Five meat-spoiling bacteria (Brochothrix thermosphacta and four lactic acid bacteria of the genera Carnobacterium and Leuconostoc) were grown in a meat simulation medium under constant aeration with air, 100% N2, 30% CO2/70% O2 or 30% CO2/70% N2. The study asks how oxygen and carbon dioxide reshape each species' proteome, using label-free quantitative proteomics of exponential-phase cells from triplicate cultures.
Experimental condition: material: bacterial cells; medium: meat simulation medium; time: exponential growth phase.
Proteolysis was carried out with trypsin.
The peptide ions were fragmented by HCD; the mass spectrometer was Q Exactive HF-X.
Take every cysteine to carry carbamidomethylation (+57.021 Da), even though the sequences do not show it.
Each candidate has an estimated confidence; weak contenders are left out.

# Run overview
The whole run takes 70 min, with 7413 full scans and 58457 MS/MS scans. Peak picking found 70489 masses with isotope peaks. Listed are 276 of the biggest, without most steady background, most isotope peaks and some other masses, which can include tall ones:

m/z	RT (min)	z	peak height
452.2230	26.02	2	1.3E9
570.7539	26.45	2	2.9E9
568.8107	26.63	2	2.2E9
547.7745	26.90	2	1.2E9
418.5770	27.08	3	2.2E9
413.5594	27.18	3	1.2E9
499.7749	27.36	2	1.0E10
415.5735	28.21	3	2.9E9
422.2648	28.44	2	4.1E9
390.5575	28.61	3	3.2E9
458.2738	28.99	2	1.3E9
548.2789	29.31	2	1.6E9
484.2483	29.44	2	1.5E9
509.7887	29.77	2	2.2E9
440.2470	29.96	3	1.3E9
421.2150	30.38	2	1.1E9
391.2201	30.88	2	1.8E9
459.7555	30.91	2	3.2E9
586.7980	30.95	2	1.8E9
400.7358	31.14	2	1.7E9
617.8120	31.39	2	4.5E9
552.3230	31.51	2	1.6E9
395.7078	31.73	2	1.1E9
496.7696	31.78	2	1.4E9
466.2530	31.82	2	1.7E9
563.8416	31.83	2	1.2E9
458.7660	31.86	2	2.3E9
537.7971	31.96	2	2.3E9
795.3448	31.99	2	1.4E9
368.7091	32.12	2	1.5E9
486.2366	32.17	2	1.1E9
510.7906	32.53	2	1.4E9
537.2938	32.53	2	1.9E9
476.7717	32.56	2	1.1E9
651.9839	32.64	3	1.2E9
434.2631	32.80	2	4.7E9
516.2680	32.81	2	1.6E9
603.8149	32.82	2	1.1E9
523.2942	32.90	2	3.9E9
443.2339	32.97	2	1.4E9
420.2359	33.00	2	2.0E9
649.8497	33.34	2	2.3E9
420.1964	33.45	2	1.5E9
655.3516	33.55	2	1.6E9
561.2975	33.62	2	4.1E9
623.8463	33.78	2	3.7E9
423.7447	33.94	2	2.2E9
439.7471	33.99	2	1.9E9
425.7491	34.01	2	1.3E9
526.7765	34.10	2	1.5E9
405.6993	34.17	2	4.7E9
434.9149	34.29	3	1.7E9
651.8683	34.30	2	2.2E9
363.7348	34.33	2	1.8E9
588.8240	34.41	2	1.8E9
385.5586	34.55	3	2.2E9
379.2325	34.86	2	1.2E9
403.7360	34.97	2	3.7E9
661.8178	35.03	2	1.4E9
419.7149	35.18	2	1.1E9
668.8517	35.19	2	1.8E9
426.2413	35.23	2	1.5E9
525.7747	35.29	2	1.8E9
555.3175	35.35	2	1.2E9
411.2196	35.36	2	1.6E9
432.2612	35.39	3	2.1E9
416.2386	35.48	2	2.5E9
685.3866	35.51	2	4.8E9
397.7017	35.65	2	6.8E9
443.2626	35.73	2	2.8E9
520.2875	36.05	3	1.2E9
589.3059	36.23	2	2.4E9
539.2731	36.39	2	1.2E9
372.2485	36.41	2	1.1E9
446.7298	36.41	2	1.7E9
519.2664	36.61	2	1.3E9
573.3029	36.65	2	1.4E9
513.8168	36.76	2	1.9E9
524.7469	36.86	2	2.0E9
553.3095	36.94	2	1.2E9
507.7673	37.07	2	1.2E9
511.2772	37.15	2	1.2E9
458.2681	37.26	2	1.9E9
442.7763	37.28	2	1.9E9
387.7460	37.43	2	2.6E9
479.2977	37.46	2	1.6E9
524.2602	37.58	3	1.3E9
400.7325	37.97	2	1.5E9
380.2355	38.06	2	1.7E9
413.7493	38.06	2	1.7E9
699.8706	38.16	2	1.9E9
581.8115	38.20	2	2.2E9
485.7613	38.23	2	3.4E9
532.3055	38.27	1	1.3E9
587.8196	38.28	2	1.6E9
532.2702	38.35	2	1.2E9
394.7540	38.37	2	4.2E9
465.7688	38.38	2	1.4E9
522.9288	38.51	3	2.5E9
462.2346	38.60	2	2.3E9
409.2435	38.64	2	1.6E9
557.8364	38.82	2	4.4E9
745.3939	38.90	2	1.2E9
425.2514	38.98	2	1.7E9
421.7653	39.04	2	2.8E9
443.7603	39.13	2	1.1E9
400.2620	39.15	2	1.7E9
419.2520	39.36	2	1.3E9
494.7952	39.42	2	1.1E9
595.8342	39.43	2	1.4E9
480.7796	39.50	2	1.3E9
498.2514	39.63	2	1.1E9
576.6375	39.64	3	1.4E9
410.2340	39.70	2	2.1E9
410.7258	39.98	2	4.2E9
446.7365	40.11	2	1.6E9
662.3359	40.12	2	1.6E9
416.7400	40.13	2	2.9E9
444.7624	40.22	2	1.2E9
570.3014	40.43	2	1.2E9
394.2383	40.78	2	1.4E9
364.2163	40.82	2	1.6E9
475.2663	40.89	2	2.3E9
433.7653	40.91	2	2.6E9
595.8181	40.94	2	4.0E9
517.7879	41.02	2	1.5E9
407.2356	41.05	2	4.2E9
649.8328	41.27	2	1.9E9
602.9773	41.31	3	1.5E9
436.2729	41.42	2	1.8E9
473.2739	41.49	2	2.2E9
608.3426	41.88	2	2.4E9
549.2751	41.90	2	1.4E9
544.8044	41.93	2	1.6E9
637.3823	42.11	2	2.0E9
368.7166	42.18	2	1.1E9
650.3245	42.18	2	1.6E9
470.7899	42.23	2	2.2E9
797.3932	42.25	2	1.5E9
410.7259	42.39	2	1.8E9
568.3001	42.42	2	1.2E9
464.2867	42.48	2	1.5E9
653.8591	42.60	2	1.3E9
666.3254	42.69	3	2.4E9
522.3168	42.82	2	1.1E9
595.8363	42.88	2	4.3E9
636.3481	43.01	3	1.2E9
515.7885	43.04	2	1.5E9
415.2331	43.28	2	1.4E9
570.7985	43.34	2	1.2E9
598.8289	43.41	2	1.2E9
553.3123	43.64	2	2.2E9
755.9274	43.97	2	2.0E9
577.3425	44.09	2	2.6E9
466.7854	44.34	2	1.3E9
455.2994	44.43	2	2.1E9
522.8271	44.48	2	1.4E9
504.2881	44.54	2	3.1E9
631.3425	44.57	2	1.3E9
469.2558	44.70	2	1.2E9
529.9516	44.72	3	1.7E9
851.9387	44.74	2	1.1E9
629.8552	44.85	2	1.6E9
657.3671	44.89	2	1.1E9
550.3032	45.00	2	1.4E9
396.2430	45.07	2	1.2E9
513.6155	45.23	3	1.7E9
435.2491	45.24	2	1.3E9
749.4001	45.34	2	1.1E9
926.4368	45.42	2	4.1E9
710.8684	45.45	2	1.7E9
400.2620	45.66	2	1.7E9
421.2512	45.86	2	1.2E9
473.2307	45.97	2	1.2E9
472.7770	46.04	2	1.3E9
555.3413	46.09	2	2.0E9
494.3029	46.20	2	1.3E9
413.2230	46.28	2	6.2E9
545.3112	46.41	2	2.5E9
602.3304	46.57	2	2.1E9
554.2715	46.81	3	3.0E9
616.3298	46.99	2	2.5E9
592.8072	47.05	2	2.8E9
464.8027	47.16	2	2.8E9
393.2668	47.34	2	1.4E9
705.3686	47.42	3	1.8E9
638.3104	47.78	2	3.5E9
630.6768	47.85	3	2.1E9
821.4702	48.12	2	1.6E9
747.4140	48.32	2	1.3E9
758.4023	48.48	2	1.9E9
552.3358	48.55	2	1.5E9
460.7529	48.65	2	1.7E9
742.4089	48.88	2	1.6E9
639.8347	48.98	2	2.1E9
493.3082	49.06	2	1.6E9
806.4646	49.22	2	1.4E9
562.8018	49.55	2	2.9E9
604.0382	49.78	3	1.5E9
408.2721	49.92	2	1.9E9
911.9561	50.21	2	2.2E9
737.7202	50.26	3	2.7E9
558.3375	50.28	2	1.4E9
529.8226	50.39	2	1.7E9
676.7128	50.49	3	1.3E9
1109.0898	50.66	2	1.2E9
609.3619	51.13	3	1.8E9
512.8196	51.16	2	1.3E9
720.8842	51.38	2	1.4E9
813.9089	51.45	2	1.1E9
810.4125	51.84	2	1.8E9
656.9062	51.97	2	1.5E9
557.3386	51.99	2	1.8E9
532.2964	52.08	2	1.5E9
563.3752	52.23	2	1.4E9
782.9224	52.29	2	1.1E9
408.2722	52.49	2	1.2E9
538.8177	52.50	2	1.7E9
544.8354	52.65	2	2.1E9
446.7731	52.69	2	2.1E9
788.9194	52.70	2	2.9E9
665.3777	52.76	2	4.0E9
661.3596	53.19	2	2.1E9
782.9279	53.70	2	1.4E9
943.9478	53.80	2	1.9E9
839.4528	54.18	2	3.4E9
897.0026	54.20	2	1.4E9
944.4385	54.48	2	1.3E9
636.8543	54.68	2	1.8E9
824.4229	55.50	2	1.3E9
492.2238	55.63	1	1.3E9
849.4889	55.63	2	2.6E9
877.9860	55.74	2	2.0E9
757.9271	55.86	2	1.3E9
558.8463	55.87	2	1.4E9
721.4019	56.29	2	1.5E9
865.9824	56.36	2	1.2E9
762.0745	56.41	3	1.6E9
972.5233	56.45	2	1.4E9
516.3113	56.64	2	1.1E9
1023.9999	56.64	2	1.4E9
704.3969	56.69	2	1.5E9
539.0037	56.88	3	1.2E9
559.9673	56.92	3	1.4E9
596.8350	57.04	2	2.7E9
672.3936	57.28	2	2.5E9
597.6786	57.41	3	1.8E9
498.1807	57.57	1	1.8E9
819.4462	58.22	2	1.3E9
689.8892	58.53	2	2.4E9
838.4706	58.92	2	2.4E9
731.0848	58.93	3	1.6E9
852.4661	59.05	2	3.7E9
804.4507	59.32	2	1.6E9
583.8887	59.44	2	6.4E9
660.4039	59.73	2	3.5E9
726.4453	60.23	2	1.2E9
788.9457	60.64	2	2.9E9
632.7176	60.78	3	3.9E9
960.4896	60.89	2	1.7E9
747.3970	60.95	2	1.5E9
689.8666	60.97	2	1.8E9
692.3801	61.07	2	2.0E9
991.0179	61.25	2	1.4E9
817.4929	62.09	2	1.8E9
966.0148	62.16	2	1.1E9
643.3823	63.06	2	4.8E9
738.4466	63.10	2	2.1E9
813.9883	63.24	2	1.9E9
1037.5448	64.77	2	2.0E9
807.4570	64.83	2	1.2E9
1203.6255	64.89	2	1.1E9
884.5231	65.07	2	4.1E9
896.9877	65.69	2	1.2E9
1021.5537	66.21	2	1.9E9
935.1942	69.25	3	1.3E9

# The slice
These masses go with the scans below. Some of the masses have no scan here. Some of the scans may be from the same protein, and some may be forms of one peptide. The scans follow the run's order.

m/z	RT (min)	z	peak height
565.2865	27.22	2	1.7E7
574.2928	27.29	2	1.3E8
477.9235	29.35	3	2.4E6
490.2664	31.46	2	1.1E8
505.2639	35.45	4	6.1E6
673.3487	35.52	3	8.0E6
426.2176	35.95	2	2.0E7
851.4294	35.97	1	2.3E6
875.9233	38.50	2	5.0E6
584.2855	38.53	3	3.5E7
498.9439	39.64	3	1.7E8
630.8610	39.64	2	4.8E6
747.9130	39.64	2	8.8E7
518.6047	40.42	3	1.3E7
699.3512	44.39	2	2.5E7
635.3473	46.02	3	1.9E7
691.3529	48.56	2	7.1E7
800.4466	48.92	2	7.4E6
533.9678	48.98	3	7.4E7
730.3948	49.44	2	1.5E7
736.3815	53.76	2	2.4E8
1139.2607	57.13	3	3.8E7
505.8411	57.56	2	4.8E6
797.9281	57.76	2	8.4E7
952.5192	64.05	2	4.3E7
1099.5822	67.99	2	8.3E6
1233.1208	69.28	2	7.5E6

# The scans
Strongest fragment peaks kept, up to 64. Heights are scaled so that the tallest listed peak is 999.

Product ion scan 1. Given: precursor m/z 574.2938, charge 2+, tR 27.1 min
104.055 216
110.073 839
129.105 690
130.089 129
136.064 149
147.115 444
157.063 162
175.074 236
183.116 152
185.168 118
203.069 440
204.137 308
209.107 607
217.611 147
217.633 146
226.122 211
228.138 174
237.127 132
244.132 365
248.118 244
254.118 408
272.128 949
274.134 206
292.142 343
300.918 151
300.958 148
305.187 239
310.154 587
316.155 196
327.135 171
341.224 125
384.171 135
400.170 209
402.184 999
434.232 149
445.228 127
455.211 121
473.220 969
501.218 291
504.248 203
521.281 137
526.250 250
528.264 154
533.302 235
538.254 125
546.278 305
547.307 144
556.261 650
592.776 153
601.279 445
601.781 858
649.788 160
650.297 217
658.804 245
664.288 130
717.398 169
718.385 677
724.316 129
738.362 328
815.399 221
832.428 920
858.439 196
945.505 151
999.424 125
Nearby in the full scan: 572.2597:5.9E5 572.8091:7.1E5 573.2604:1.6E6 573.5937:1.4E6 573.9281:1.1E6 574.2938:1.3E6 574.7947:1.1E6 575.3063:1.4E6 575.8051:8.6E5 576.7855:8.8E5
Putative IDs:
* SDINGQVQ[+0.9840]SAK - confident
Labelled peaks: 129.105: y1-H2O, 130.089: y1-NH3, 147.115: y1, 175.074: a2, 203.069: b2, 305.187: y3, 316.155: b3, 434.232: y4, 533.302: y5, 718.385: y7, 815.399: y8-NH3, 832.428: y8

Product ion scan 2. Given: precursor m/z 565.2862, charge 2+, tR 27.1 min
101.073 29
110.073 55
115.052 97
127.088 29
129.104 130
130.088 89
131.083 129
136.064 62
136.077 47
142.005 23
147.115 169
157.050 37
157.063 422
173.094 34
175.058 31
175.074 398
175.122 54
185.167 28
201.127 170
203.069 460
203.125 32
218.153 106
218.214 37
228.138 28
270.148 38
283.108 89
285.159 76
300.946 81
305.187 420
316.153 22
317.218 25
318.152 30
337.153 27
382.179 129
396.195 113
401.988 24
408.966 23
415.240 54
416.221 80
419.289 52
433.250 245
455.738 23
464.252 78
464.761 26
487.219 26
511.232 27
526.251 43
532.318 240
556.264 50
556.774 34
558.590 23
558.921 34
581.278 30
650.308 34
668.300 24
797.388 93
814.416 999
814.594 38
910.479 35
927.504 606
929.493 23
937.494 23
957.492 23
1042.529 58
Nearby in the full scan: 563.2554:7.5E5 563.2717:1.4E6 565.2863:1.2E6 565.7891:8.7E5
Relative to scan 1, this peptide measures about 18.02 Da lighter. Shared peaks include scan 1's b2, b3, y1 and y3. Moved by the same mass: that scan's y8 to 814.416.
Putative IDs:
* SDINGQ[-17.0265]VQSAK - tentative
* SDIN[-17.0265]GQVQSAK - doubtful
Labelled peaks (first sequence): 101.073: immonium Q, 129.104: y1-H2O, 130.088: y1-NH3, 147.115: y1, 175.074: a2, 201.127: y2-NH3, 203.069: b2, 218.153: y2, 228.138: IN internal, 283.108: NGQ[-17.0265] internal, 285.159: ING internal, 305.187: y3, 316.153: b3, 382.179: NGQ[-17.0265]V internal, 396.195: INGQ[-17.0265] internal, 415.240: y4-H2O, 416.221: y4-NH3, 433.250: y4, 455.738: y9-NH3^2+, 464.252: y9^2+, 487.219: b5, 532.318: y5, 556.774: precursor-NH3^2+, 797.388: y8-NH3, 814.416: y8, 910.479: y9-NH3, 927.504: y9, 1042.529: y10

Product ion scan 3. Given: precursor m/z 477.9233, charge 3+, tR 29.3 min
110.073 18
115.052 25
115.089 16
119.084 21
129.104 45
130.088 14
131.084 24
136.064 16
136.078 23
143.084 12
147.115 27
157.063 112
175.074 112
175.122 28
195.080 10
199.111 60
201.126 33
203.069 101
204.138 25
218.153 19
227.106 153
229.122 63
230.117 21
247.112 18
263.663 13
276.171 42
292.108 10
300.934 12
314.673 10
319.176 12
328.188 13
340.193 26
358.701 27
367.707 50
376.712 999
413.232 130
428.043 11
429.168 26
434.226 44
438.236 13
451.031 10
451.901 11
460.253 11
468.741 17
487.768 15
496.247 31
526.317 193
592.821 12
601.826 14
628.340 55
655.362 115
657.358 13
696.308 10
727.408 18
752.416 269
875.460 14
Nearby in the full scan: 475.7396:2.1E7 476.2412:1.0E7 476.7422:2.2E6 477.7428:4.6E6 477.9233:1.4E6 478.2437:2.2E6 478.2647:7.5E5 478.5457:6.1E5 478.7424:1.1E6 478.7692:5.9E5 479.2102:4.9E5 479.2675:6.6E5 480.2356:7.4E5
Putative IDs:
* TQEVVADKVDEAK - fairly confident
Labelled peaks: 129.104: y1-H2O, 130.088: y1-NH3, 147.115: y1, 201.126: y2-NH3, 218.153: y2, 230.117: b2, 438.236: y8^2+, 487.768: y9^2+, 592.821: y11-H2O^2+, 601.826: y11^2+, 628.340: b6, 875.460: y8

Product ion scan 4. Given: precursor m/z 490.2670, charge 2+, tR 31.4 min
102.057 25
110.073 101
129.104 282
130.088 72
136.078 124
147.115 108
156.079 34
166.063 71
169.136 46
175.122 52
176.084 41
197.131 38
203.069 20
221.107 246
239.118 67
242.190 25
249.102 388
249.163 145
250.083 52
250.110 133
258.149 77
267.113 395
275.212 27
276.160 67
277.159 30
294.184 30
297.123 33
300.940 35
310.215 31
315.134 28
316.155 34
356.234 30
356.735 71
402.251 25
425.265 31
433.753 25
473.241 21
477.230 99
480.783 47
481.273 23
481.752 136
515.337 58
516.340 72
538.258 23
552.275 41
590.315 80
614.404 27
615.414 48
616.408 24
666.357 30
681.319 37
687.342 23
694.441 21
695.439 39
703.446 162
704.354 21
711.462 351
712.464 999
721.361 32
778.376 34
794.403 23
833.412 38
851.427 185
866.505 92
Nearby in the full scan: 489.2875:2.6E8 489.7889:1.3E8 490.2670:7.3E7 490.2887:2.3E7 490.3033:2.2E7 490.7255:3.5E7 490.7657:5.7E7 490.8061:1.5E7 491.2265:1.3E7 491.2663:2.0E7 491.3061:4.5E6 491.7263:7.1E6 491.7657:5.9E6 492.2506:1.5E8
Putative IDs:
* KGIEFEEK - fairly confident
Labelled peaks: 102.057: immonium E, 129.104: y1-H2O, 130.088: y1-NH3, 147.115: y1, 258.149: y2-H2O, 276.160: y2, 481.752: precursor-NH3^2+, 552.275: y4, 681.319: y5, 687.342: b6-NH3, 794.403: y6, 833.412: b7, 851.427: y7
Probably mixed in: EHPVLLNR (2+, m/z 489.29): 175.122: y1, 267.113: b2, 402.251: y3, 515.337: y4, 614.404: y5, 711.462: y6

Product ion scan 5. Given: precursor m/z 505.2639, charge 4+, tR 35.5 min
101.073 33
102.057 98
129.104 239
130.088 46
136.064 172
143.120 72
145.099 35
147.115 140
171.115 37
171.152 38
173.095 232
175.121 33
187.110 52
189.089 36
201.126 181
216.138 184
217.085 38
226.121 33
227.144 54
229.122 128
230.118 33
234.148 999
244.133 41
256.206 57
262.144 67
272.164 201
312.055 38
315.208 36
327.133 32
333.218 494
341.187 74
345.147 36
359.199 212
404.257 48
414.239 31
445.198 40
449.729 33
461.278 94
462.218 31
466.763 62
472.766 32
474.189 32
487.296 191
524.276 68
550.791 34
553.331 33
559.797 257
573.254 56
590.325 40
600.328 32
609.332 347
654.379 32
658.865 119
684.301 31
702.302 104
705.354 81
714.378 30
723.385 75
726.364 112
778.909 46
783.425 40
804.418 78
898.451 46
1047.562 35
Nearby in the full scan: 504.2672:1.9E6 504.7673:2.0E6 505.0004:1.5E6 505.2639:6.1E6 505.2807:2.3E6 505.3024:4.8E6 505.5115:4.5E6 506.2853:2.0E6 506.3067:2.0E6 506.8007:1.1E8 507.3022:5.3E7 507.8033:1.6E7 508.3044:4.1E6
Putative IDs:
* VEDTQEVVADKVDEAKDK - confident
Labelled peaks: 101.073: immonium Q, 102.057: immonium E, 129.104: y1-H2O, 130.088: y1-NH3, 147.115: y1, 187.110: y3-NH3^2+, 201.126: a2, 229.122: b2, 244.133: y2-H2O, 262.144: y2, 327.133: DTQ-H2O internal, 345.147: DTQ internal, 414.239: VADK internal, 445.198: b4, 461.278: y4, 466.763: y8^2+, 474.189: EDTQ internal, 524.276: y9^2+, 550.791: y10-H2O^2+, 559.797: y10^2+, 573.254: b5, 590.325: y5, 600.328: y11-H2O^2+, 609.332: y11^2+, 658.865: y12^2+, 684.301: b6-H2O, 702.302: b6, 705.354: y6, 714.378: y13-H2O^2+, 723.385: y13^2+, 778.909: y14-NH3^2+, 804.418: y7

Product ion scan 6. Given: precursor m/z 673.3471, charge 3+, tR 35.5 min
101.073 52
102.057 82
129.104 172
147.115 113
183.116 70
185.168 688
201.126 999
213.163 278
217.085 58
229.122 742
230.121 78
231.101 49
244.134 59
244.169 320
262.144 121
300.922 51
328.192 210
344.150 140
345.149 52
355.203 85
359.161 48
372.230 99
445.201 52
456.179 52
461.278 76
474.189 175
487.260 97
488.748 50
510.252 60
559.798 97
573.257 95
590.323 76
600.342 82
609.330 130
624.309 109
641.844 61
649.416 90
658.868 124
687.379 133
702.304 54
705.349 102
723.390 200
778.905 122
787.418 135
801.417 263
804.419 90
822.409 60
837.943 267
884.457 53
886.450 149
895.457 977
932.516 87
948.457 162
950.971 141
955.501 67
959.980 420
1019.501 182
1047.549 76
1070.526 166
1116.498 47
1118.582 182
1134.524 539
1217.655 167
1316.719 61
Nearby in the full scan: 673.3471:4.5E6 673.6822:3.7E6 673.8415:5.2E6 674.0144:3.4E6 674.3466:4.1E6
Same neutral mass as scan 5, in a different charge state and at about the same time. The peaks in common include that scan's y4, y5, y6, y7, y10^2+, y11^2+, y12^2+ and y13^2+.
Putative IDs:
* VEDTQEVVADKVDEAKDK - confident
Labelled peaks: 101.073: immonium Q, 102.057: immonium E, 129.104: y1-H2O, 147.115: y1, 201.126: a2, 217.085: DT internal, 229.122: b2, 244.134: y2-H2O, 262.144: y2, 344.150: b3, 359.161: TQE internal, 372.230: y3-H2O, 445.201: b4, 461.278: y4, 474.189: EDTQ internal, 559.798: y10^2+, 573.257: b5, 590.323: y5, 609.330: y11^2+, 658.868: y12^2+, 702.304: b6, 705.349: y6, 723.390: y13^2+, 778.905: y14-NH3^2+, 787.418: y14^2+, 804.419: y7, 837.943: y15^2+, 886.450: y16-H2O^2+, 895.457: y16^2+, 932.516: y8, 950.971: y17-H2O^2+, 959.980: y17^2+, 1047.549: y9, 1118.582: y10, 1217.655: y11, 1316.719: y12
Probably mixed in: VLDAM[+15.9949]NSLDQPK (2+, m/z 673.84): 213.163: b2, 244.169: y2, 328.192: b3, 487.260: y4, 600.342: y5, 687.379: y6, 801.417: y7, 948.457: y8, 1019.501: y9, 1134.524: y10

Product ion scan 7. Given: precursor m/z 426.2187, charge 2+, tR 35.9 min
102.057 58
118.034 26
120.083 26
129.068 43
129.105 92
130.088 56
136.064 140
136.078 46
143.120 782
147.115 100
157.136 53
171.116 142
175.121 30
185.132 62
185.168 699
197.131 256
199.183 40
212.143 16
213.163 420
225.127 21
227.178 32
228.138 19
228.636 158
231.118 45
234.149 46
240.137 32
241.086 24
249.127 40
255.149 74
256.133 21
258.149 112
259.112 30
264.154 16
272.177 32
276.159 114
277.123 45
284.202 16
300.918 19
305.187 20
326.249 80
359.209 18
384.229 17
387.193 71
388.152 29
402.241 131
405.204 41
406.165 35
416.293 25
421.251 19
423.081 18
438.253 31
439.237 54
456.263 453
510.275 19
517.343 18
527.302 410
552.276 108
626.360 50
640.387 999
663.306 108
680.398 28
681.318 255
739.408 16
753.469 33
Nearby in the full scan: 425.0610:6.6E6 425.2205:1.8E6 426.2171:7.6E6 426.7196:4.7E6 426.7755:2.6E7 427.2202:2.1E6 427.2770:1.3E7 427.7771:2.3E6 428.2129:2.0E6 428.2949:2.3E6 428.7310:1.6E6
Compared with scan 4, the neutral mass is about 128.10 Da lighter. The peaks in common include that scan's y1, y2, y4 and y5.
Putative IDs:
* GIEFEEK - confident
Labelled peaks: 102.057: immonium E, 120.083: immonium F, 129.105: y1-H2O, 130.088: y1-NH3, 143.120: a2, 147.115: y1, 171.116: b2, 258.149: y2-H2O, 276.159: y2, 387.193: y3-H2O, 405.204: y3, 406.165: EFE internal, 552.276: y4, 663.306: y5-H2O, 681.318: y5

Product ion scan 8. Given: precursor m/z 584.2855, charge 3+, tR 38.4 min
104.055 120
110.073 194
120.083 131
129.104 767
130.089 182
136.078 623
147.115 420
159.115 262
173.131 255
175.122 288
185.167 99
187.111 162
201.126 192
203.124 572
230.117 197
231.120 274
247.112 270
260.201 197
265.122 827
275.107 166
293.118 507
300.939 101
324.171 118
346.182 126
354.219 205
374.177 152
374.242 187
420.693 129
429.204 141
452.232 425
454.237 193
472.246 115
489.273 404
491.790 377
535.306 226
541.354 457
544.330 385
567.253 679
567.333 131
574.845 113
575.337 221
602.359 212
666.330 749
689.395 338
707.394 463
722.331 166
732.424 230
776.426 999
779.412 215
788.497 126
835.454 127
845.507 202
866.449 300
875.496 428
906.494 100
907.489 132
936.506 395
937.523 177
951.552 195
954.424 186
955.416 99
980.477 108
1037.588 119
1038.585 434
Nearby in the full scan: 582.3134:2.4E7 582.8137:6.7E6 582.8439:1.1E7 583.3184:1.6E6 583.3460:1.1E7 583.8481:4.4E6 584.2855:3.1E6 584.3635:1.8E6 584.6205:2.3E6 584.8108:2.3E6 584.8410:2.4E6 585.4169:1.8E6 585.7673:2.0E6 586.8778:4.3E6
Putative IDs:
* LNHEGNGYSLVDYNR - confident
Labelled peaks: 110.073: immonium H, 136.078: immonium Y, 175.122: y1, 452.232: y3, 666.330: y5, 722.331: b7, 779.412: y6, 866.449: y7, 954.424: b9-H2O

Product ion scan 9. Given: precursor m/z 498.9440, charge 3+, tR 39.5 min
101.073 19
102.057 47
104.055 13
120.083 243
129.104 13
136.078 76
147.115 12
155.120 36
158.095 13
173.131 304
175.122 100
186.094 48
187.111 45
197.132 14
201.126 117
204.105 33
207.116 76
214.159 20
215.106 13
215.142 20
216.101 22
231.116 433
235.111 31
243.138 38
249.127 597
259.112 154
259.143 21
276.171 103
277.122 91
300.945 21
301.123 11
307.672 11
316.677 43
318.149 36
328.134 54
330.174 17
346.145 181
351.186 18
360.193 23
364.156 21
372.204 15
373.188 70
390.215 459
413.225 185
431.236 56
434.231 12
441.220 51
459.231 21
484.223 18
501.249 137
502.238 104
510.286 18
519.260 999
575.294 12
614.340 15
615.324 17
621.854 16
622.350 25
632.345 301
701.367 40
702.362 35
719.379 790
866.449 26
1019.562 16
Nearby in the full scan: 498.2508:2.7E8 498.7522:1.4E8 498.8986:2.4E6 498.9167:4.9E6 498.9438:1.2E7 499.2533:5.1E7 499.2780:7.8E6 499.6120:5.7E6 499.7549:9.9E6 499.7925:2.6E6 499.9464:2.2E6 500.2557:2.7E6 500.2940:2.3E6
Putative IDs:
* AYQISQFDKPVAK - fairly confident
Labelled peaks: 120.083: immonium F, 136.078: immonium Y, 147.115: y1, 201.126: y2-NH3, 207.116: a2, 235.111: b2, 346.145: b3-NH3, 459.231: b4-NH3, 510.286: y9^2+, 621.854: y11-H2O^2+, 1019.562: y9

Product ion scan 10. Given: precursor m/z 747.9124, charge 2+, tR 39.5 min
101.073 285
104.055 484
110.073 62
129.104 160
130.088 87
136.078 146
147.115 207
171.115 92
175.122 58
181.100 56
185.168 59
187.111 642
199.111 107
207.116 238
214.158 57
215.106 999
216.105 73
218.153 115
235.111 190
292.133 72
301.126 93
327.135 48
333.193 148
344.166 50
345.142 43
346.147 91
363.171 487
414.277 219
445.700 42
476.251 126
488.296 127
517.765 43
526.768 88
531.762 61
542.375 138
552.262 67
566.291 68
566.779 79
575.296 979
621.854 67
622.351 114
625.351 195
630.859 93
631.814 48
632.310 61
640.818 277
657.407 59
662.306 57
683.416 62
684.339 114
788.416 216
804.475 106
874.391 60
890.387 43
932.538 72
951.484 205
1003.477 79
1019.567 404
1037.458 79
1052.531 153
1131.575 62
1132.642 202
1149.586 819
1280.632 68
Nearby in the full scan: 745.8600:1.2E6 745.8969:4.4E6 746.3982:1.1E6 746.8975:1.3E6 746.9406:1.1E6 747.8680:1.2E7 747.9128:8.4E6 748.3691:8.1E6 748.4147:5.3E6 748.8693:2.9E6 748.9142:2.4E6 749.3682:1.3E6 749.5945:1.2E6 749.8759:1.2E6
The same neutral mass as scan 9, at another charge and at about the same time. The peaks in common include that scan's b2, y1 and y9.
Putative IDs:
* AYQISQFDKPVAK - confident
Labelled peaks: 101.073: immonium Q, 129.104: y1-H2O, 130.088: y1-NH3, 136.078: immonium Y, 147.115: y1, 207.116: a2, 218.153: y2, 235.111: b2, 346.147: b3-NH3, 363.171: b3, 414.277: y4, 542.375: y5, 621.854: y11-H2O^2+, 622.351: y11-NH3^2+, 630.859: y11^2+, 657.407: y6, 804.475: y7, 932.538: y8, 1019.567: y9
Probably mixed in: DVMPTYYHNNLK (2+, m/z 747.87): 215.106: b2, 625.351: y5, 788.416: y6, 951.484: y7, 1052.531: y8, 1149.586: y9, 1280.632: y10

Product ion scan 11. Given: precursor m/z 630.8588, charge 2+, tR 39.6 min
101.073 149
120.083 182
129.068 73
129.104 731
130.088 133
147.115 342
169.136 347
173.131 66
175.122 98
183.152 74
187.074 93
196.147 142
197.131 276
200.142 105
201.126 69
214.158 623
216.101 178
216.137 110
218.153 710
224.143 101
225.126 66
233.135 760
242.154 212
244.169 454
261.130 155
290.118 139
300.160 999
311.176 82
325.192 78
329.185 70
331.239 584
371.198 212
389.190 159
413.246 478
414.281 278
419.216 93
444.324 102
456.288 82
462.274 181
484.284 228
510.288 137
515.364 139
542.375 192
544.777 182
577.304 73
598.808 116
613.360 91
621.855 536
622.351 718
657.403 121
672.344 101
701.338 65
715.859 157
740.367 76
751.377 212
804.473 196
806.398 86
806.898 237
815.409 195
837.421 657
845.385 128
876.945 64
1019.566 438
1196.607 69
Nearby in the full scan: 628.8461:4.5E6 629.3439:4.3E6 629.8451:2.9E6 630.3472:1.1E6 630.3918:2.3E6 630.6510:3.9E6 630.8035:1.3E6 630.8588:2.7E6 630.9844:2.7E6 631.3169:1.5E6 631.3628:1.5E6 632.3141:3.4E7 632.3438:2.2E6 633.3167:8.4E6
Relative to scan 9, the neutral mass is about 234.11 Da lighter. The two peak together, so the shorter may have broken off the longer in the ion source. Recurring here: that scan's y1, y9 and y9^2+.
Putative IDs:
* QISQFDKPVAK - confident
Labelled peaks: 101.073: a1, 120.083: immonium F, 129.104: y1-H2O, 130.088: y1-NH3, 147.115: y1, 200.142: y2-H2O, 201.126: y2-NH3, 214.158: a2, 218.153: y2, 224.143: b2-H2O, 225.126: b2-NH3, 242.154: b2, 311.176: b3-H2O, 329.185: b3, 414.281: y4, 510.288: y9^2+, 542.375: y5, 621.855: precursor-H2O^2+, 622.351: precursor-NH3^2+, 657.403: y6, 701.338: b6-H2O, 804.473: y7, 1019.566: y9

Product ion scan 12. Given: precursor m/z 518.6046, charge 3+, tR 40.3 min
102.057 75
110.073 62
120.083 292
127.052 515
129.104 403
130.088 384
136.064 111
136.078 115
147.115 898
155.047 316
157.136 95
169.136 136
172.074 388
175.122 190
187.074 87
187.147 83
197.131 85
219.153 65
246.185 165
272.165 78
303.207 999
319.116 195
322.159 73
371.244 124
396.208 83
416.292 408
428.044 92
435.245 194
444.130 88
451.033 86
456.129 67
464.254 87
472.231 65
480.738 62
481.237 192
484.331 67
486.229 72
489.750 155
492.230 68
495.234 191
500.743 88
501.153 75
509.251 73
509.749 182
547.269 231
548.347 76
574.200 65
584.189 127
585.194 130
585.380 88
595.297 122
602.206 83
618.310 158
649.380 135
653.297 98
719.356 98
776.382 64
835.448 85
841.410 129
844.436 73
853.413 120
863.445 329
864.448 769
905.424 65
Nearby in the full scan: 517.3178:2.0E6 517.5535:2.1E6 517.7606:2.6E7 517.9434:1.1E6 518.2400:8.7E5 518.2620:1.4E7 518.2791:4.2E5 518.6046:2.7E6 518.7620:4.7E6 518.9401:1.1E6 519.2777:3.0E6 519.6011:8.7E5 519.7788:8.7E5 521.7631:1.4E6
Putative IDs:
* RFNEATGETLLM[+15.9949]R - fairly confident
Labelled peaks: 102.057: immonium E, 120.083: immonium F, 175.122: y1, 322.159: y2, 371.244: y3-CH4SO, 435.245: y3, 484.331: y4-CH4SO, 547.269: b4, 585.380: y5-CH4SO, 618.310: b5, 649.380: y5, 719.356: b6, 776.382: b7, 835.448: y7, 905.424: b8

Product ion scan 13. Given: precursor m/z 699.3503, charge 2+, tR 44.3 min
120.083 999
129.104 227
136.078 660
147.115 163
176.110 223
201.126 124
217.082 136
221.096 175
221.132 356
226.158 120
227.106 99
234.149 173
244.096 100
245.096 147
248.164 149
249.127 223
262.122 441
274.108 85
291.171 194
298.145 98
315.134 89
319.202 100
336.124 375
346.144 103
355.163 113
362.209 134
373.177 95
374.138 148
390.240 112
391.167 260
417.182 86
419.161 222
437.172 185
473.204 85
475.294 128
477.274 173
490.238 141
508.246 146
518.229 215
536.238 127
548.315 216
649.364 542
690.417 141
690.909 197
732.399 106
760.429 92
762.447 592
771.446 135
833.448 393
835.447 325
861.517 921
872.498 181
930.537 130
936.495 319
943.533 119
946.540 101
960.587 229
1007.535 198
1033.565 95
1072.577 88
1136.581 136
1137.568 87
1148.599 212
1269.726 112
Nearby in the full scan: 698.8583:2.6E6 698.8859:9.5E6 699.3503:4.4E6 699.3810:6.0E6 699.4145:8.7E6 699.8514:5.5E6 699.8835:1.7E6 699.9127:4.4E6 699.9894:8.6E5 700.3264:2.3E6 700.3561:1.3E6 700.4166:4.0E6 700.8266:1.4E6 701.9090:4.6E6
Putative IDs:
* FNEATGETLLM[+15.9949]R - confident
Labelled peaks: 120.083: immonium F, 245.096: b2-NH3, 262.122: b2, 315.134: NEA internal, 374.138: b3-NH3, 391.167: b3, 771.446: y7-CH4SO, 835.447: y7, 872.498: y8-CH4SO, 936.495: y8, 943.533: y9-CH4SO, 1007.535: y9, 1072.577: y10-CH4SO, 1136.581: y10
Probably mixed in: YGDTVVLTASVGSK (2+, m/z 698.88): 147.115: y1, 221.096: b2, 234.149: y2, 291.171: y3, 336.124: b3, 390.240: y4, 437.172: b4, 477.274: y5, 548.315: y6, 649.364: y7, 762.447: y8, 861.517: y9, 960.587: y10

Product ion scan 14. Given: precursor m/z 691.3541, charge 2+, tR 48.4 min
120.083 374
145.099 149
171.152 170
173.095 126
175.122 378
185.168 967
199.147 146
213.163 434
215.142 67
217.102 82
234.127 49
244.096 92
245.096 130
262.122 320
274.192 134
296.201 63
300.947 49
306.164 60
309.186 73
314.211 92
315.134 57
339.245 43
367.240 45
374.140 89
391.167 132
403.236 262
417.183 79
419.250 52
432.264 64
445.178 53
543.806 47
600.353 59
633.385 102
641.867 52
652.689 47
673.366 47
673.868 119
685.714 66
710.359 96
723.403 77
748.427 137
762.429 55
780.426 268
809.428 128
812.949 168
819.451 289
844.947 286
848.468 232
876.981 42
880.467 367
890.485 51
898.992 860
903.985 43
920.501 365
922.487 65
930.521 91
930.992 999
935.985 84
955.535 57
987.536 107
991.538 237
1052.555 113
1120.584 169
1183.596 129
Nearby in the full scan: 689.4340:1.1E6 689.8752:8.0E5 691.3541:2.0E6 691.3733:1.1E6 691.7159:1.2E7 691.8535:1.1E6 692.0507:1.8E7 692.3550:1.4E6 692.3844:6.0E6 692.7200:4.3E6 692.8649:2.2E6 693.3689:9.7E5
Against scan 13, this peptide measures about 15.99 Da lighter. Shared peaks include scan 13's b2 and b3. Shifted by that mass: scan 13's y7 to 819.451, y8 to 920.501, y9 to 991.538, y10 to 1120.584.
Putative IDs:
* FNEATGETLLMR - confident
Labelled peaks: 120.083: immonium F, 175.122: y1, 234.127: a2, 245.096: b2-NH3, 262.122: b2, 306.164: y2, 315.134: NEA internal, 374.140: b3-NH3, 391.167: b3, 419.250: y3, 445.178: b4-NH3, 633.385: y5, 762.429: y6, 819.451: y7, 920.501: y8, 991.538: y9, 1120.584: y10
Probably mixed in: VVMGSVVYDGSLR (2+, m/z 691.37): 199.147: b2, 432.264: y4, 710.359: y6, 809.428: y7, 1052.555: y10, 1183.596: y11

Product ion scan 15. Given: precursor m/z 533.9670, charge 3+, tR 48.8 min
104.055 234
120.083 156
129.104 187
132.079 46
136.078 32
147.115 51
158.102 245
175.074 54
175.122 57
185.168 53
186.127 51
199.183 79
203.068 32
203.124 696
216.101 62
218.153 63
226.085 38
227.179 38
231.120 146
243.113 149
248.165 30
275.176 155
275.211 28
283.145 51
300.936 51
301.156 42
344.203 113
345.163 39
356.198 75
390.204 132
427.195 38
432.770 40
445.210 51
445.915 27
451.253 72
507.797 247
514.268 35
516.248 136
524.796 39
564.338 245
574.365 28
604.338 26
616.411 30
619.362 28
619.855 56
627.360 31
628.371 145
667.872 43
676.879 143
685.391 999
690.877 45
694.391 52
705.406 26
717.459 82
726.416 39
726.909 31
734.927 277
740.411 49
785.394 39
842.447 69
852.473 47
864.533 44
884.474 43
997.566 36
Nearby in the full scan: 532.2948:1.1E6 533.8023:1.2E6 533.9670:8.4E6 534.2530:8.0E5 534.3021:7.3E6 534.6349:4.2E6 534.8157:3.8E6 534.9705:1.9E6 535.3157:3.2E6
Putative IDs:
* MVNQIIVDELNRR - confident
Labelled peaks: 104.055: immonium M, 175.122: y1, 199.183: II-CO internal, 203.124: a2, 227.179: II internal, 231.120: b2, 243.113: NQ internal, 344.203: y5^2+, 345.163: b3, 356.198: NQI internal, 451.253: y7^2+, 507.797: y8^2+, 564.338: y9^2+, 619.362: y10-H2O^2+, 619.855: y10-NH3^2+, 628.371: y10^2+, 676.879: y11-NH3^2+, 685.391: y11^2+, 726.416: y12-NH3^2+, 734.927: y12^2+, 884.474: y7-NH3, 997.566: y8-NH3

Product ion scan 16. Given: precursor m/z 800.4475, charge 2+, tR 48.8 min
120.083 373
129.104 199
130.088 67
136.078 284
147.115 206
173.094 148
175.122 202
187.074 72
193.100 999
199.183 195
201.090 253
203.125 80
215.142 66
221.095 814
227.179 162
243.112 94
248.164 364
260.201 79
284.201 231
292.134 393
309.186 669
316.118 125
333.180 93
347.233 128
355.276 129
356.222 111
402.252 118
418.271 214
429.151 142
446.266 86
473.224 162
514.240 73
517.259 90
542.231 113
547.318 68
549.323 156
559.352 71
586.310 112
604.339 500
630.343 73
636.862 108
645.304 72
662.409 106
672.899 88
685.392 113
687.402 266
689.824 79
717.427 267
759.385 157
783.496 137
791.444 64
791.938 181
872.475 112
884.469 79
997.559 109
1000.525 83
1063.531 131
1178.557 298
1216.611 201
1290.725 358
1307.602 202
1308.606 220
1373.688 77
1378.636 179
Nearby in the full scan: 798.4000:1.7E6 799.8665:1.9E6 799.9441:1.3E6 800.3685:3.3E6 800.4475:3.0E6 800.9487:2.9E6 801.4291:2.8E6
Putative IDs:
* MVNQIIVDELNRR - fairly confident
Labelled peaks: 175.122: y1, 203.125: a2, 473.224: b4, 586.310: b5, 685.392: y11^2+, 687.402: y5, 791.444: precursor-H2O^2+, 791.938: precursor-NH3^2+, 884.469: y7-NH3, 997.559: y8-NH3

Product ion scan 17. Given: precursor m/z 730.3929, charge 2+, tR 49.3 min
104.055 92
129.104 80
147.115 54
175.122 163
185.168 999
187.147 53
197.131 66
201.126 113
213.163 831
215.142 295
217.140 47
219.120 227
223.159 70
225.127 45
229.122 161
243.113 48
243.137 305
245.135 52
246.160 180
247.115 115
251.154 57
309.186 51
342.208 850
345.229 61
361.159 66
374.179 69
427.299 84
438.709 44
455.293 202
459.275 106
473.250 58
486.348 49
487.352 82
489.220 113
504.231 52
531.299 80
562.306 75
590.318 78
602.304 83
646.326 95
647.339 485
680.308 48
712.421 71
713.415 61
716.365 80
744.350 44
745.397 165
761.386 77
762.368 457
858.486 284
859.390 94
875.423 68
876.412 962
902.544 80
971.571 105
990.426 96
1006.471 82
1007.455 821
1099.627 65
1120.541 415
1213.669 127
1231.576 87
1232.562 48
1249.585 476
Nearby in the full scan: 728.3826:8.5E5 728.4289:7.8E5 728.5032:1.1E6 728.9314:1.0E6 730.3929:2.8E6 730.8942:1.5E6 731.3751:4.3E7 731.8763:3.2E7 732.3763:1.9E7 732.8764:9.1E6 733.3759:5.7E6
Putative IDs:
* M[+15.9949]VNQIIVDELNR - fairly confident
Labelled peaks: 104.055: immonium M, 175.122: y1, 219.120: a2, 247.115: b2, 361.159: b3, 489.220: b4, 531.299: y4, 602.304: b5, 646.326: y5, 745.397: y6, 858.486: y7, 971.571: y8, 1099.627: y9, 1213.669: y10

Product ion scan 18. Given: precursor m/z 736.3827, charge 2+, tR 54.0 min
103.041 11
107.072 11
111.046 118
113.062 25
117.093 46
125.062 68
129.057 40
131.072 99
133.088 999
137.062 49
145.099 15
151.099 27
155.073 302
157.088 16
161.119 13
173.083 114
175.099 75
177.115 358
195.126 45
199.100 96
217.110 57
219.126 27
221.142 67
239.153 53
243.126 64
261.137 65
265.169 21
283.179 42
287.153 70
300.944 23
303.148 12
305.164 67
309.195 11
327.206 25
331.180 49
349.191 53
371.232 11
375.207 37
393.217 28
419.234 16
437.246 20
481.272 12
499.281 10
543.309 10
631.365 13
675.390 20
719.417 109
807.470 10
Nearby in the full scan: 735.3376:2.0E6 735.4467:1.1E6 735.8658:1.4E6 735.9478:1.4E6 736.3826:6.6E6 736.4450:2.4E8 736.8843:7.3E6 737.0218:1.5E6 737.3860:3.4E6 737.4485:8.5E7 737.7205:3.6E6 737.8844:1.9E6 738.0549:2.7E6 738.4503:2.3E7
Putative IDs:
* TAEEAYAYLEAIK - tentative
Labelled peaks: 145.099: a2, 807.470: y7

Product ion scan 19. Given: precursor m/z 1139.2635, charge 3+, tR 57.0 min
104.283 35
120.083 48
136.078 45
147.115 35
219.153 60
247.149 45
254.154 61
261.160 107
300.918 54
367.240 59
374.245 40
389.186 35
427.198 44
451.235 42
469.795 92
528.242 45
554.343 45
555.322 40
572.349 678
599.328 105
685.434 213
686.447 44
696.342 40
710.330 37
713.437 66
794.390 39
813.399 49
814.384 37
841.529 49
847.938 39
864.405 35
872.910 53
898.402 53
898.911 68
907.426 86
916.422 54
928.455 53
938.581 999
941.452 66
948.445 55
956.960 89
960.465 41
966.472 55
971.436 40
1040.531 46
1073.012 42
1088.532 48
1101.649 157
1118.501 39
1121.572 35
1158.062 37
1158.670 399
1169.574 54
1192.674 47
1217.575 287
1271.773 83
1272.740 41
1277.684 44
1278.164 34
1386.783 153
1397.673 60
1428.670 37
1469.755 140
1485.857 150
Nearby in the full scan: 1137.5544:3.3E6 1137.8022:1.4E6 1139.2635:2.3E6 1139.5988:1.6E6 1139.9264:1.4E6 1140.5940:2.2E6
Putative IDs:
* VFSSSPAHFGAEPNTNTSVVDLGYPGVLPTLNK - confident
Labelled peaks: 120.083: immonium F, 136.078: immonium Y, 147.115: y1, 219.153: a2, 247.149: b2, 254.154: PGV internal, 261.160: y2, 367.240: PGVL internal, 374.245: y3, 427.198: PNTN internal, 469.795: y9^2+, 554.343: y5-H2O, 555.322: y5-NH3, 572.349: y5, 685.434: y6, 813.399: b8, 841.529: y8, 864.405: b17-NH3^2+, 872.910: b17^2+, 907.426: b18-H2O^2+, 916.422: b18^2+, 938.581: y9, 956.960: b19-H2O^2+, 960.465: b9, 1073.012: b21^2+, 1088.532: b11, 1101.649: y10, 1158.062: b23^2+, 1158.670: y11, 1217.575: b12, 1271.773: y12, 1386.783: y13, 1428.670: b14, 1485.857: y14

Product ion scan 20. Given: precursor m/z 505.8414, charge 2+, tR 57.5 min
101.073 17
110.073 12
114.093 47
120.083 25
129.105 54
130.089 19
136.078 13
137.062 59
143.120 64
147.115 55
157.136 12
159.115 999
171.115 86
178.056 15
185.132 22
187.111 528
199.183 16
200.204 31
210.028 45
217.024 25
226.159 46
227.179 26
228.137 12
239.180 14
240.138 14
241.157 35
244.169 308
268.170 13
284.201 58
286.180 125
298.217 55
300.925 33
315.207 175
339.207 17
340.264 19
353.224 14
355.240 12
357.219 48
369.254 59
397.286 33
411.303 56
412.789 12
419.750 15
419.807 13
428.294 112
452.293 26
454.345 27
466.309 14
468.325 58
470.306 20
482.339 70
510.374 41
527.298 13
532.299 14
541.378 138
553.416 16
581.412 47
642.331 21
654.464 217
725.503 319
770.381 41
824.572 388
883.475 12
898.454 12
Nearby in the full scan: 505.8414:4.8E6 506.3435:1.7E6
Putative IDs:
* SVVALLLAPK - confident
Labelled peaks: 129.105: y1-H2O, 130.089: y1-NH3, 143.120: VA-CO internal, 147.115: y1, 157.136: AL-CO internal, 159.115: a2, 171.115: VA internal, 185.132: AL internal, 187.111: b2, 199.183: LL-CO internal, 226.159: y2-H2O, 227.179: LL internal, 244.169: y2, 268.170: b3-H2O, 284.201: VAL internal, 286.180: b3, 298.217: ALL internal, 315.207: y3, 339.207: b4-H2O, 340.264: LLL internal, 357.219: b4, 397.286: VALL internal, 411.303: ALLL internal, 412.789: y8^2+, 428.294: y4, 452.293: b5-H2O, 470.306: b5, 541.378: y5, 654.464: y6, 725.503: y7, 824.572: y8

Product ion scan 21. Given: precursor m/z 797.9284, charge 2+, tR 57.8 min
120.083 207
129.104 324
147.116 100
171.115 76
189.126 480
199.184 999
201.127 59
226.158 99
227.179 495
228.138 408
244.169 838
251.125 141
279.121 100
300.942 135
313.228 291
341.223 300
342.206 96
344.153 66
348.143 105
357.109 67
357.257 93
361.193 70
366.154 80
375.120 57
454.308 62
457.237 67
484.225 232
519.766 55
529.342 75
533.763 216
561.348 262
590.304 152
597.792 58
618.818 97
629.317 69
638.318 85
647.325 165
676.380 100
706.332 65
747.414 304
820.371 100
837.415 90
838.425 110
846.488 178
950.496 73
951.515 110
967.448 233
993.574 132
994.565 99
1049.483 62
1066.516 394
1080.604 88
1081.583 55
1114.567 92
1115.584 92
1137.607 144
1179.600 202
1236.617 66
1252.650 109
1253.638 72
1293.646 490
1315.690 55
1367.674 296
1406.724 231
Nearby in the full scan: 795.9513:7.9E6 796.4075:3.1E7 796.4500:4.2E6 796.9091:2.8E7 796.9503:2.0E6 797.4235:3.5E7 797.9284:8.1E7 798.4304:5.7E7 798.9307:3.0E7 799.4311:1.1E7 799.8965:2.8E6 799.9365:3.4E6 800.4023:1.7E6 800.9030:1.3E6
Putative IDs:
* KCTSTQNFVLGGLIG - confident
Labelled peaks: 120.083: immonium F, 171.115: y2-H2O, 189.126: y2, 228.138: LGG internal, 341.223: y4-H2O, 361.193: NFV internal, 484.225: b8^2+, 529.342: y6, 533.763: b9^2+, 590.304: b10^2+, 618.818: b11^2+, 638.318: b12-H2O^2+, 647.325: b12^2+, 706.332: b6, 820.371: b7, 967.448: b8, 1049.483: b9-NH3, 1066.516: b9, 1179.600: b10, 1236.617: b11, 1293.646: b12, 1406.724: b13

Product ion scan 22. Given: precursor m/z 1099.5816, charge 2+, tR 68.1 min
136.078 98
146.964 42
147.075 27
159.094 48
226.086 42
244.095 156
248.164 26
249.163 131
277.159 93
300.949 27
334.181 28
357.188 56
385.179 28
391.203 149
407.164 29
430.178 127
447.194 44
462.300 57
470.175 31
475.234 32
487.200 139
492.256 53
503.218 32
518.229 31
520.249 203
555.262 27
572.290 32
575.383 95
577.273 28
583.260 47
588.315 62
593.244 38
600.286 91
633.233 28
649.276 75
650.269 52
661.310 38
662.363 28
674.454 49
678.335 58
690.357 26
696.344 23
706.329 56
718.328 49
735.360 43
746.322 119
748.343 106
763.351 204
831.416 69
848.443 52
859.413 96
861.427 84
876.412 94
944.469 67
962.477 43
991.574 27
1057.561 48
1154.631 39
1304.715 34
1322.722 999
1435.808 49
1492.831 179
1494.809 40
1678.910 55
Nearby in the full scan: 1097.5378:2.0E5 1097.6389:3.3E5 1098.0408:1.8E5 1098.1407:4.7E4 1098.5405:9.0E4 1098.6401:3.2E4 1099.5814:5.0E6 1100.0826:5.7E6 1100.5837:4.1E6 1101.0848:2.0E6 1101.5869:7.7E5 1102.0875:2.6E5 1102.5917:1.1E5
Putative IDs:
* YINEWGIPAYDAMVLTLTK - confident
Labelled peaks: 136.078: immonium Y, 159.094: immonium W, 226.086: NE-H2O internal, 244.095: NE internal, 248.164: y2, 249.163: a2, 277.159: b2, 391.203: b3, 430.178: NEW internal, 447.194: PAYD internal, 462.300: y4, 487.200: NEWG internal, 492.256: a4, 503.218: b4-NH3, 518.229: PAYDA internal, 520.249: b4, 575.383: y5, 649.276: PAYDAM internal, 674.454: y6, 678.335: a5, 706.329: b5, 735.360: a6, 746.322: b6-NH3, 763.351: b6, 859.413: b7-NH3, 1154.631: y10, 1304.715: y12-H2O, 1322.722: y12, 1435.808: y13, 1492.831: y14, 1678.910: y15

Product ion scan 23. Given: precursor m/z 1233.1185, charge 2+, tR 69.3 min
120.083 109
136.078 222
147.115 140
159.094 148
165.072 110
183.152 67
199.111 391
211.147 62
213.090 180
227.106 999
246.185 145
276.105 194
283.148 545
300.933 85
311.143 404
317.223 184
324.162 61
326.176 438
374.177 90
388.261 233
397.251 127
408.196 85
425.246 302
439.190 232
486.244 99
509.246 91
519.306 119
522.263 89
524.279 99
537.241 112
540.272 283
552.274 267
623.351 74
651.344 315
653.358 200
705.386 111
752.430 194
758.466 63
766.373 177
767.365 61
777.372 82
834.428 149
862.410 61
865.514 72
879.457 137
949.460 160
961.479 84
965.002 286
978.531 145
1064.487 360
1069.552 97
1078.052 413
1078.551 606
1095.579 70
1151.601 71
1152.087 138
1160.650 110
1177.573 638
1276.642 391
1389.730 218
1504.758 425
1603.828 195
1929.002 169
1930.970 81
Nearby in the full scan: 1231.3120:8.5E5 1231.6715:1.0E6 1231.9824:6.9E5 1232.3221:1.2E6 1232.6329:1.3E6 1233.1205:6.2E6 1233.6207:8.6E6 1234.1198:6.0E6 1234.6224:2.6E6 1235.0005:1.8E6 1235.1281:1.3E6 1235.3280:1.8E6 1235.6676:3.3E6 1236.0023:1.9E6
Putative IDs:
* YFPEPDLVDLVIDDEWMAAVK - confident
Labelled peaks: 120.083: immonium F, 136.078: immonium Y, 147.115: y1, 159.094: immonium W, 199.111: PE-CO internal, 213.090: PD internal, 227.106: PE internal, 246.185: y2, 283.148: a2, 311.143: b2, 317.223: y3, 324.162: PEP internal, 326.176: PDL internal, 374.177: FPE internal, 388.261: y4, 408.196: b3, 425.246: PDLV internal, 439.190: PEPD internal, 509.246: a4, 519.306: y5, 537.241: b4, 540.272: PDLVD internal, 552.274: PEPDL internal, 651.344: PEPDLV internal, 653.358: PDLVDL internal, 705.386: y6, 834.428: y7, 862.410: b7, 949.460: y8, 961.479: b8, 965.002: y17^2+, 1064.487: y9, 1078.052: y19^2+, 1078.551: y19^2+ isotope, 1177.573: y10, 1276.642: y11, 1389.730: y12, 1504.758: y13, 1603.828: y14, 1929.002: y17

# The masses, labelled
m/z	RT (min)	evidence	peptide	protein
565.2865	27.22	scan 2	SDINGQ[-17.0265]VQSAK (uncertain)	General stress protein (A0A1D2JXD2), if the peptide is right
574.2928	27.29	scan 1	SDINGQVQ[+0.9840]SAK	General stress protein (A0A1D2JXD2)
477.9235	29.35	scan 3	TQEVVADKVDEAK	General stress protein (A0A1D2JXD2)
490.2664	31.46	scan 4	KGIEFEEK	gatB
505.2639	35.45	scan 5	VEDTQEVVADKVDEAKDK	General stress protein (A0A1D2JXD2)
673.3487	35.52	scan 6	VEDTQEVVADKVDEAKDK	General stress protein (A0A1D2JXD2)
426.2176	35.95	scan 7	GIEFEEK	gatB
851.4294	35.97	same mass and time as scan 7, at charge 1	GIEFEEK	gatB
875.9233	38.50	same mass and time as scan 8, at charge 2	LNHEGNGYSLVDYNR	gatB
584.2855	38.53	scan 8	LNHEGNGYSLVDYNR	gatB
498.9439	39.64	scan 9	AYQISQFDKPVAK	gatB
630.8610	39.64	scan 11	QISQFDKPVAK	gatB
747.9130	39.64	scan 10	AYQISQFDKPVAK	gatB
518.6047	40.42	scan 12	RFNEATGETLLM[+15.9949]R	gatB
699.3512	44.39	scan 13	FNEATGETLLM[+15.9949]R	gatB
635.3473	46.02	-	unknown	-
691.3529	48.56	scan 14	FNEATGETLLMR	gatB
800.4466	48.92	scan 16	MVNQIIVDELNRR	gatB
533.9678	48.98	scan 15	MVNQIIVDELNRR	gatB
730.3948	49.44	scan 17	M[+15.9949]VNQIIVDELNR	gatB
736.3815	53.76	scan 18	TAEEAYAYLEAIK (uncertain)	gatB, if the peptide is right
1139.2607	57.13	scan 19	VFSSSPAHFGAEPNTNTSVVDLGYPGVLPTLNK	gatB
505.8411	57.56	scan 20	SVVALLLAPK	General stress protein (A0A1D2JXD2)
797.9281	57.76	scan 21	KCTSTQNFVLGGLIG	General stress protein (A0A1D2JXD2)
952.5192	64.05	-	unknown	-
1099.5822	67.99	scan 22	YINEWGIPAYDAMVLTLTK	gatB
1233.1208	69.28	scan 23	YFPEPDLVDLVIDDEWMAAVK	gatB

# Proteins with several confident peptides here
- Scans 1, 3, 5, 6, 20 and 21: 5 peptides of General stress protein (CNY62_10235, A0A1D2JXD2). These scans cover residues 5-19, 24-33, 40-50 and 122-139 of its 196 residues. Scan 2 may belong here too.
- Scans 4, 7, 8, 9, 10, 11, 12, 13, 14, 15, 16, 17, 19, 22 and 23: 12 peptides of Aspartyl/glutamyl-tRNA(Asn/Gln) amidotransferase subunit B (gatB, A0A1D2LXJ6). These scans cover residues 21-53, 89-101, 130-144, 223-230, 248-260, 270-290, 304-322 and 464-476 of its 476 residues. Scan 18 may belong here too.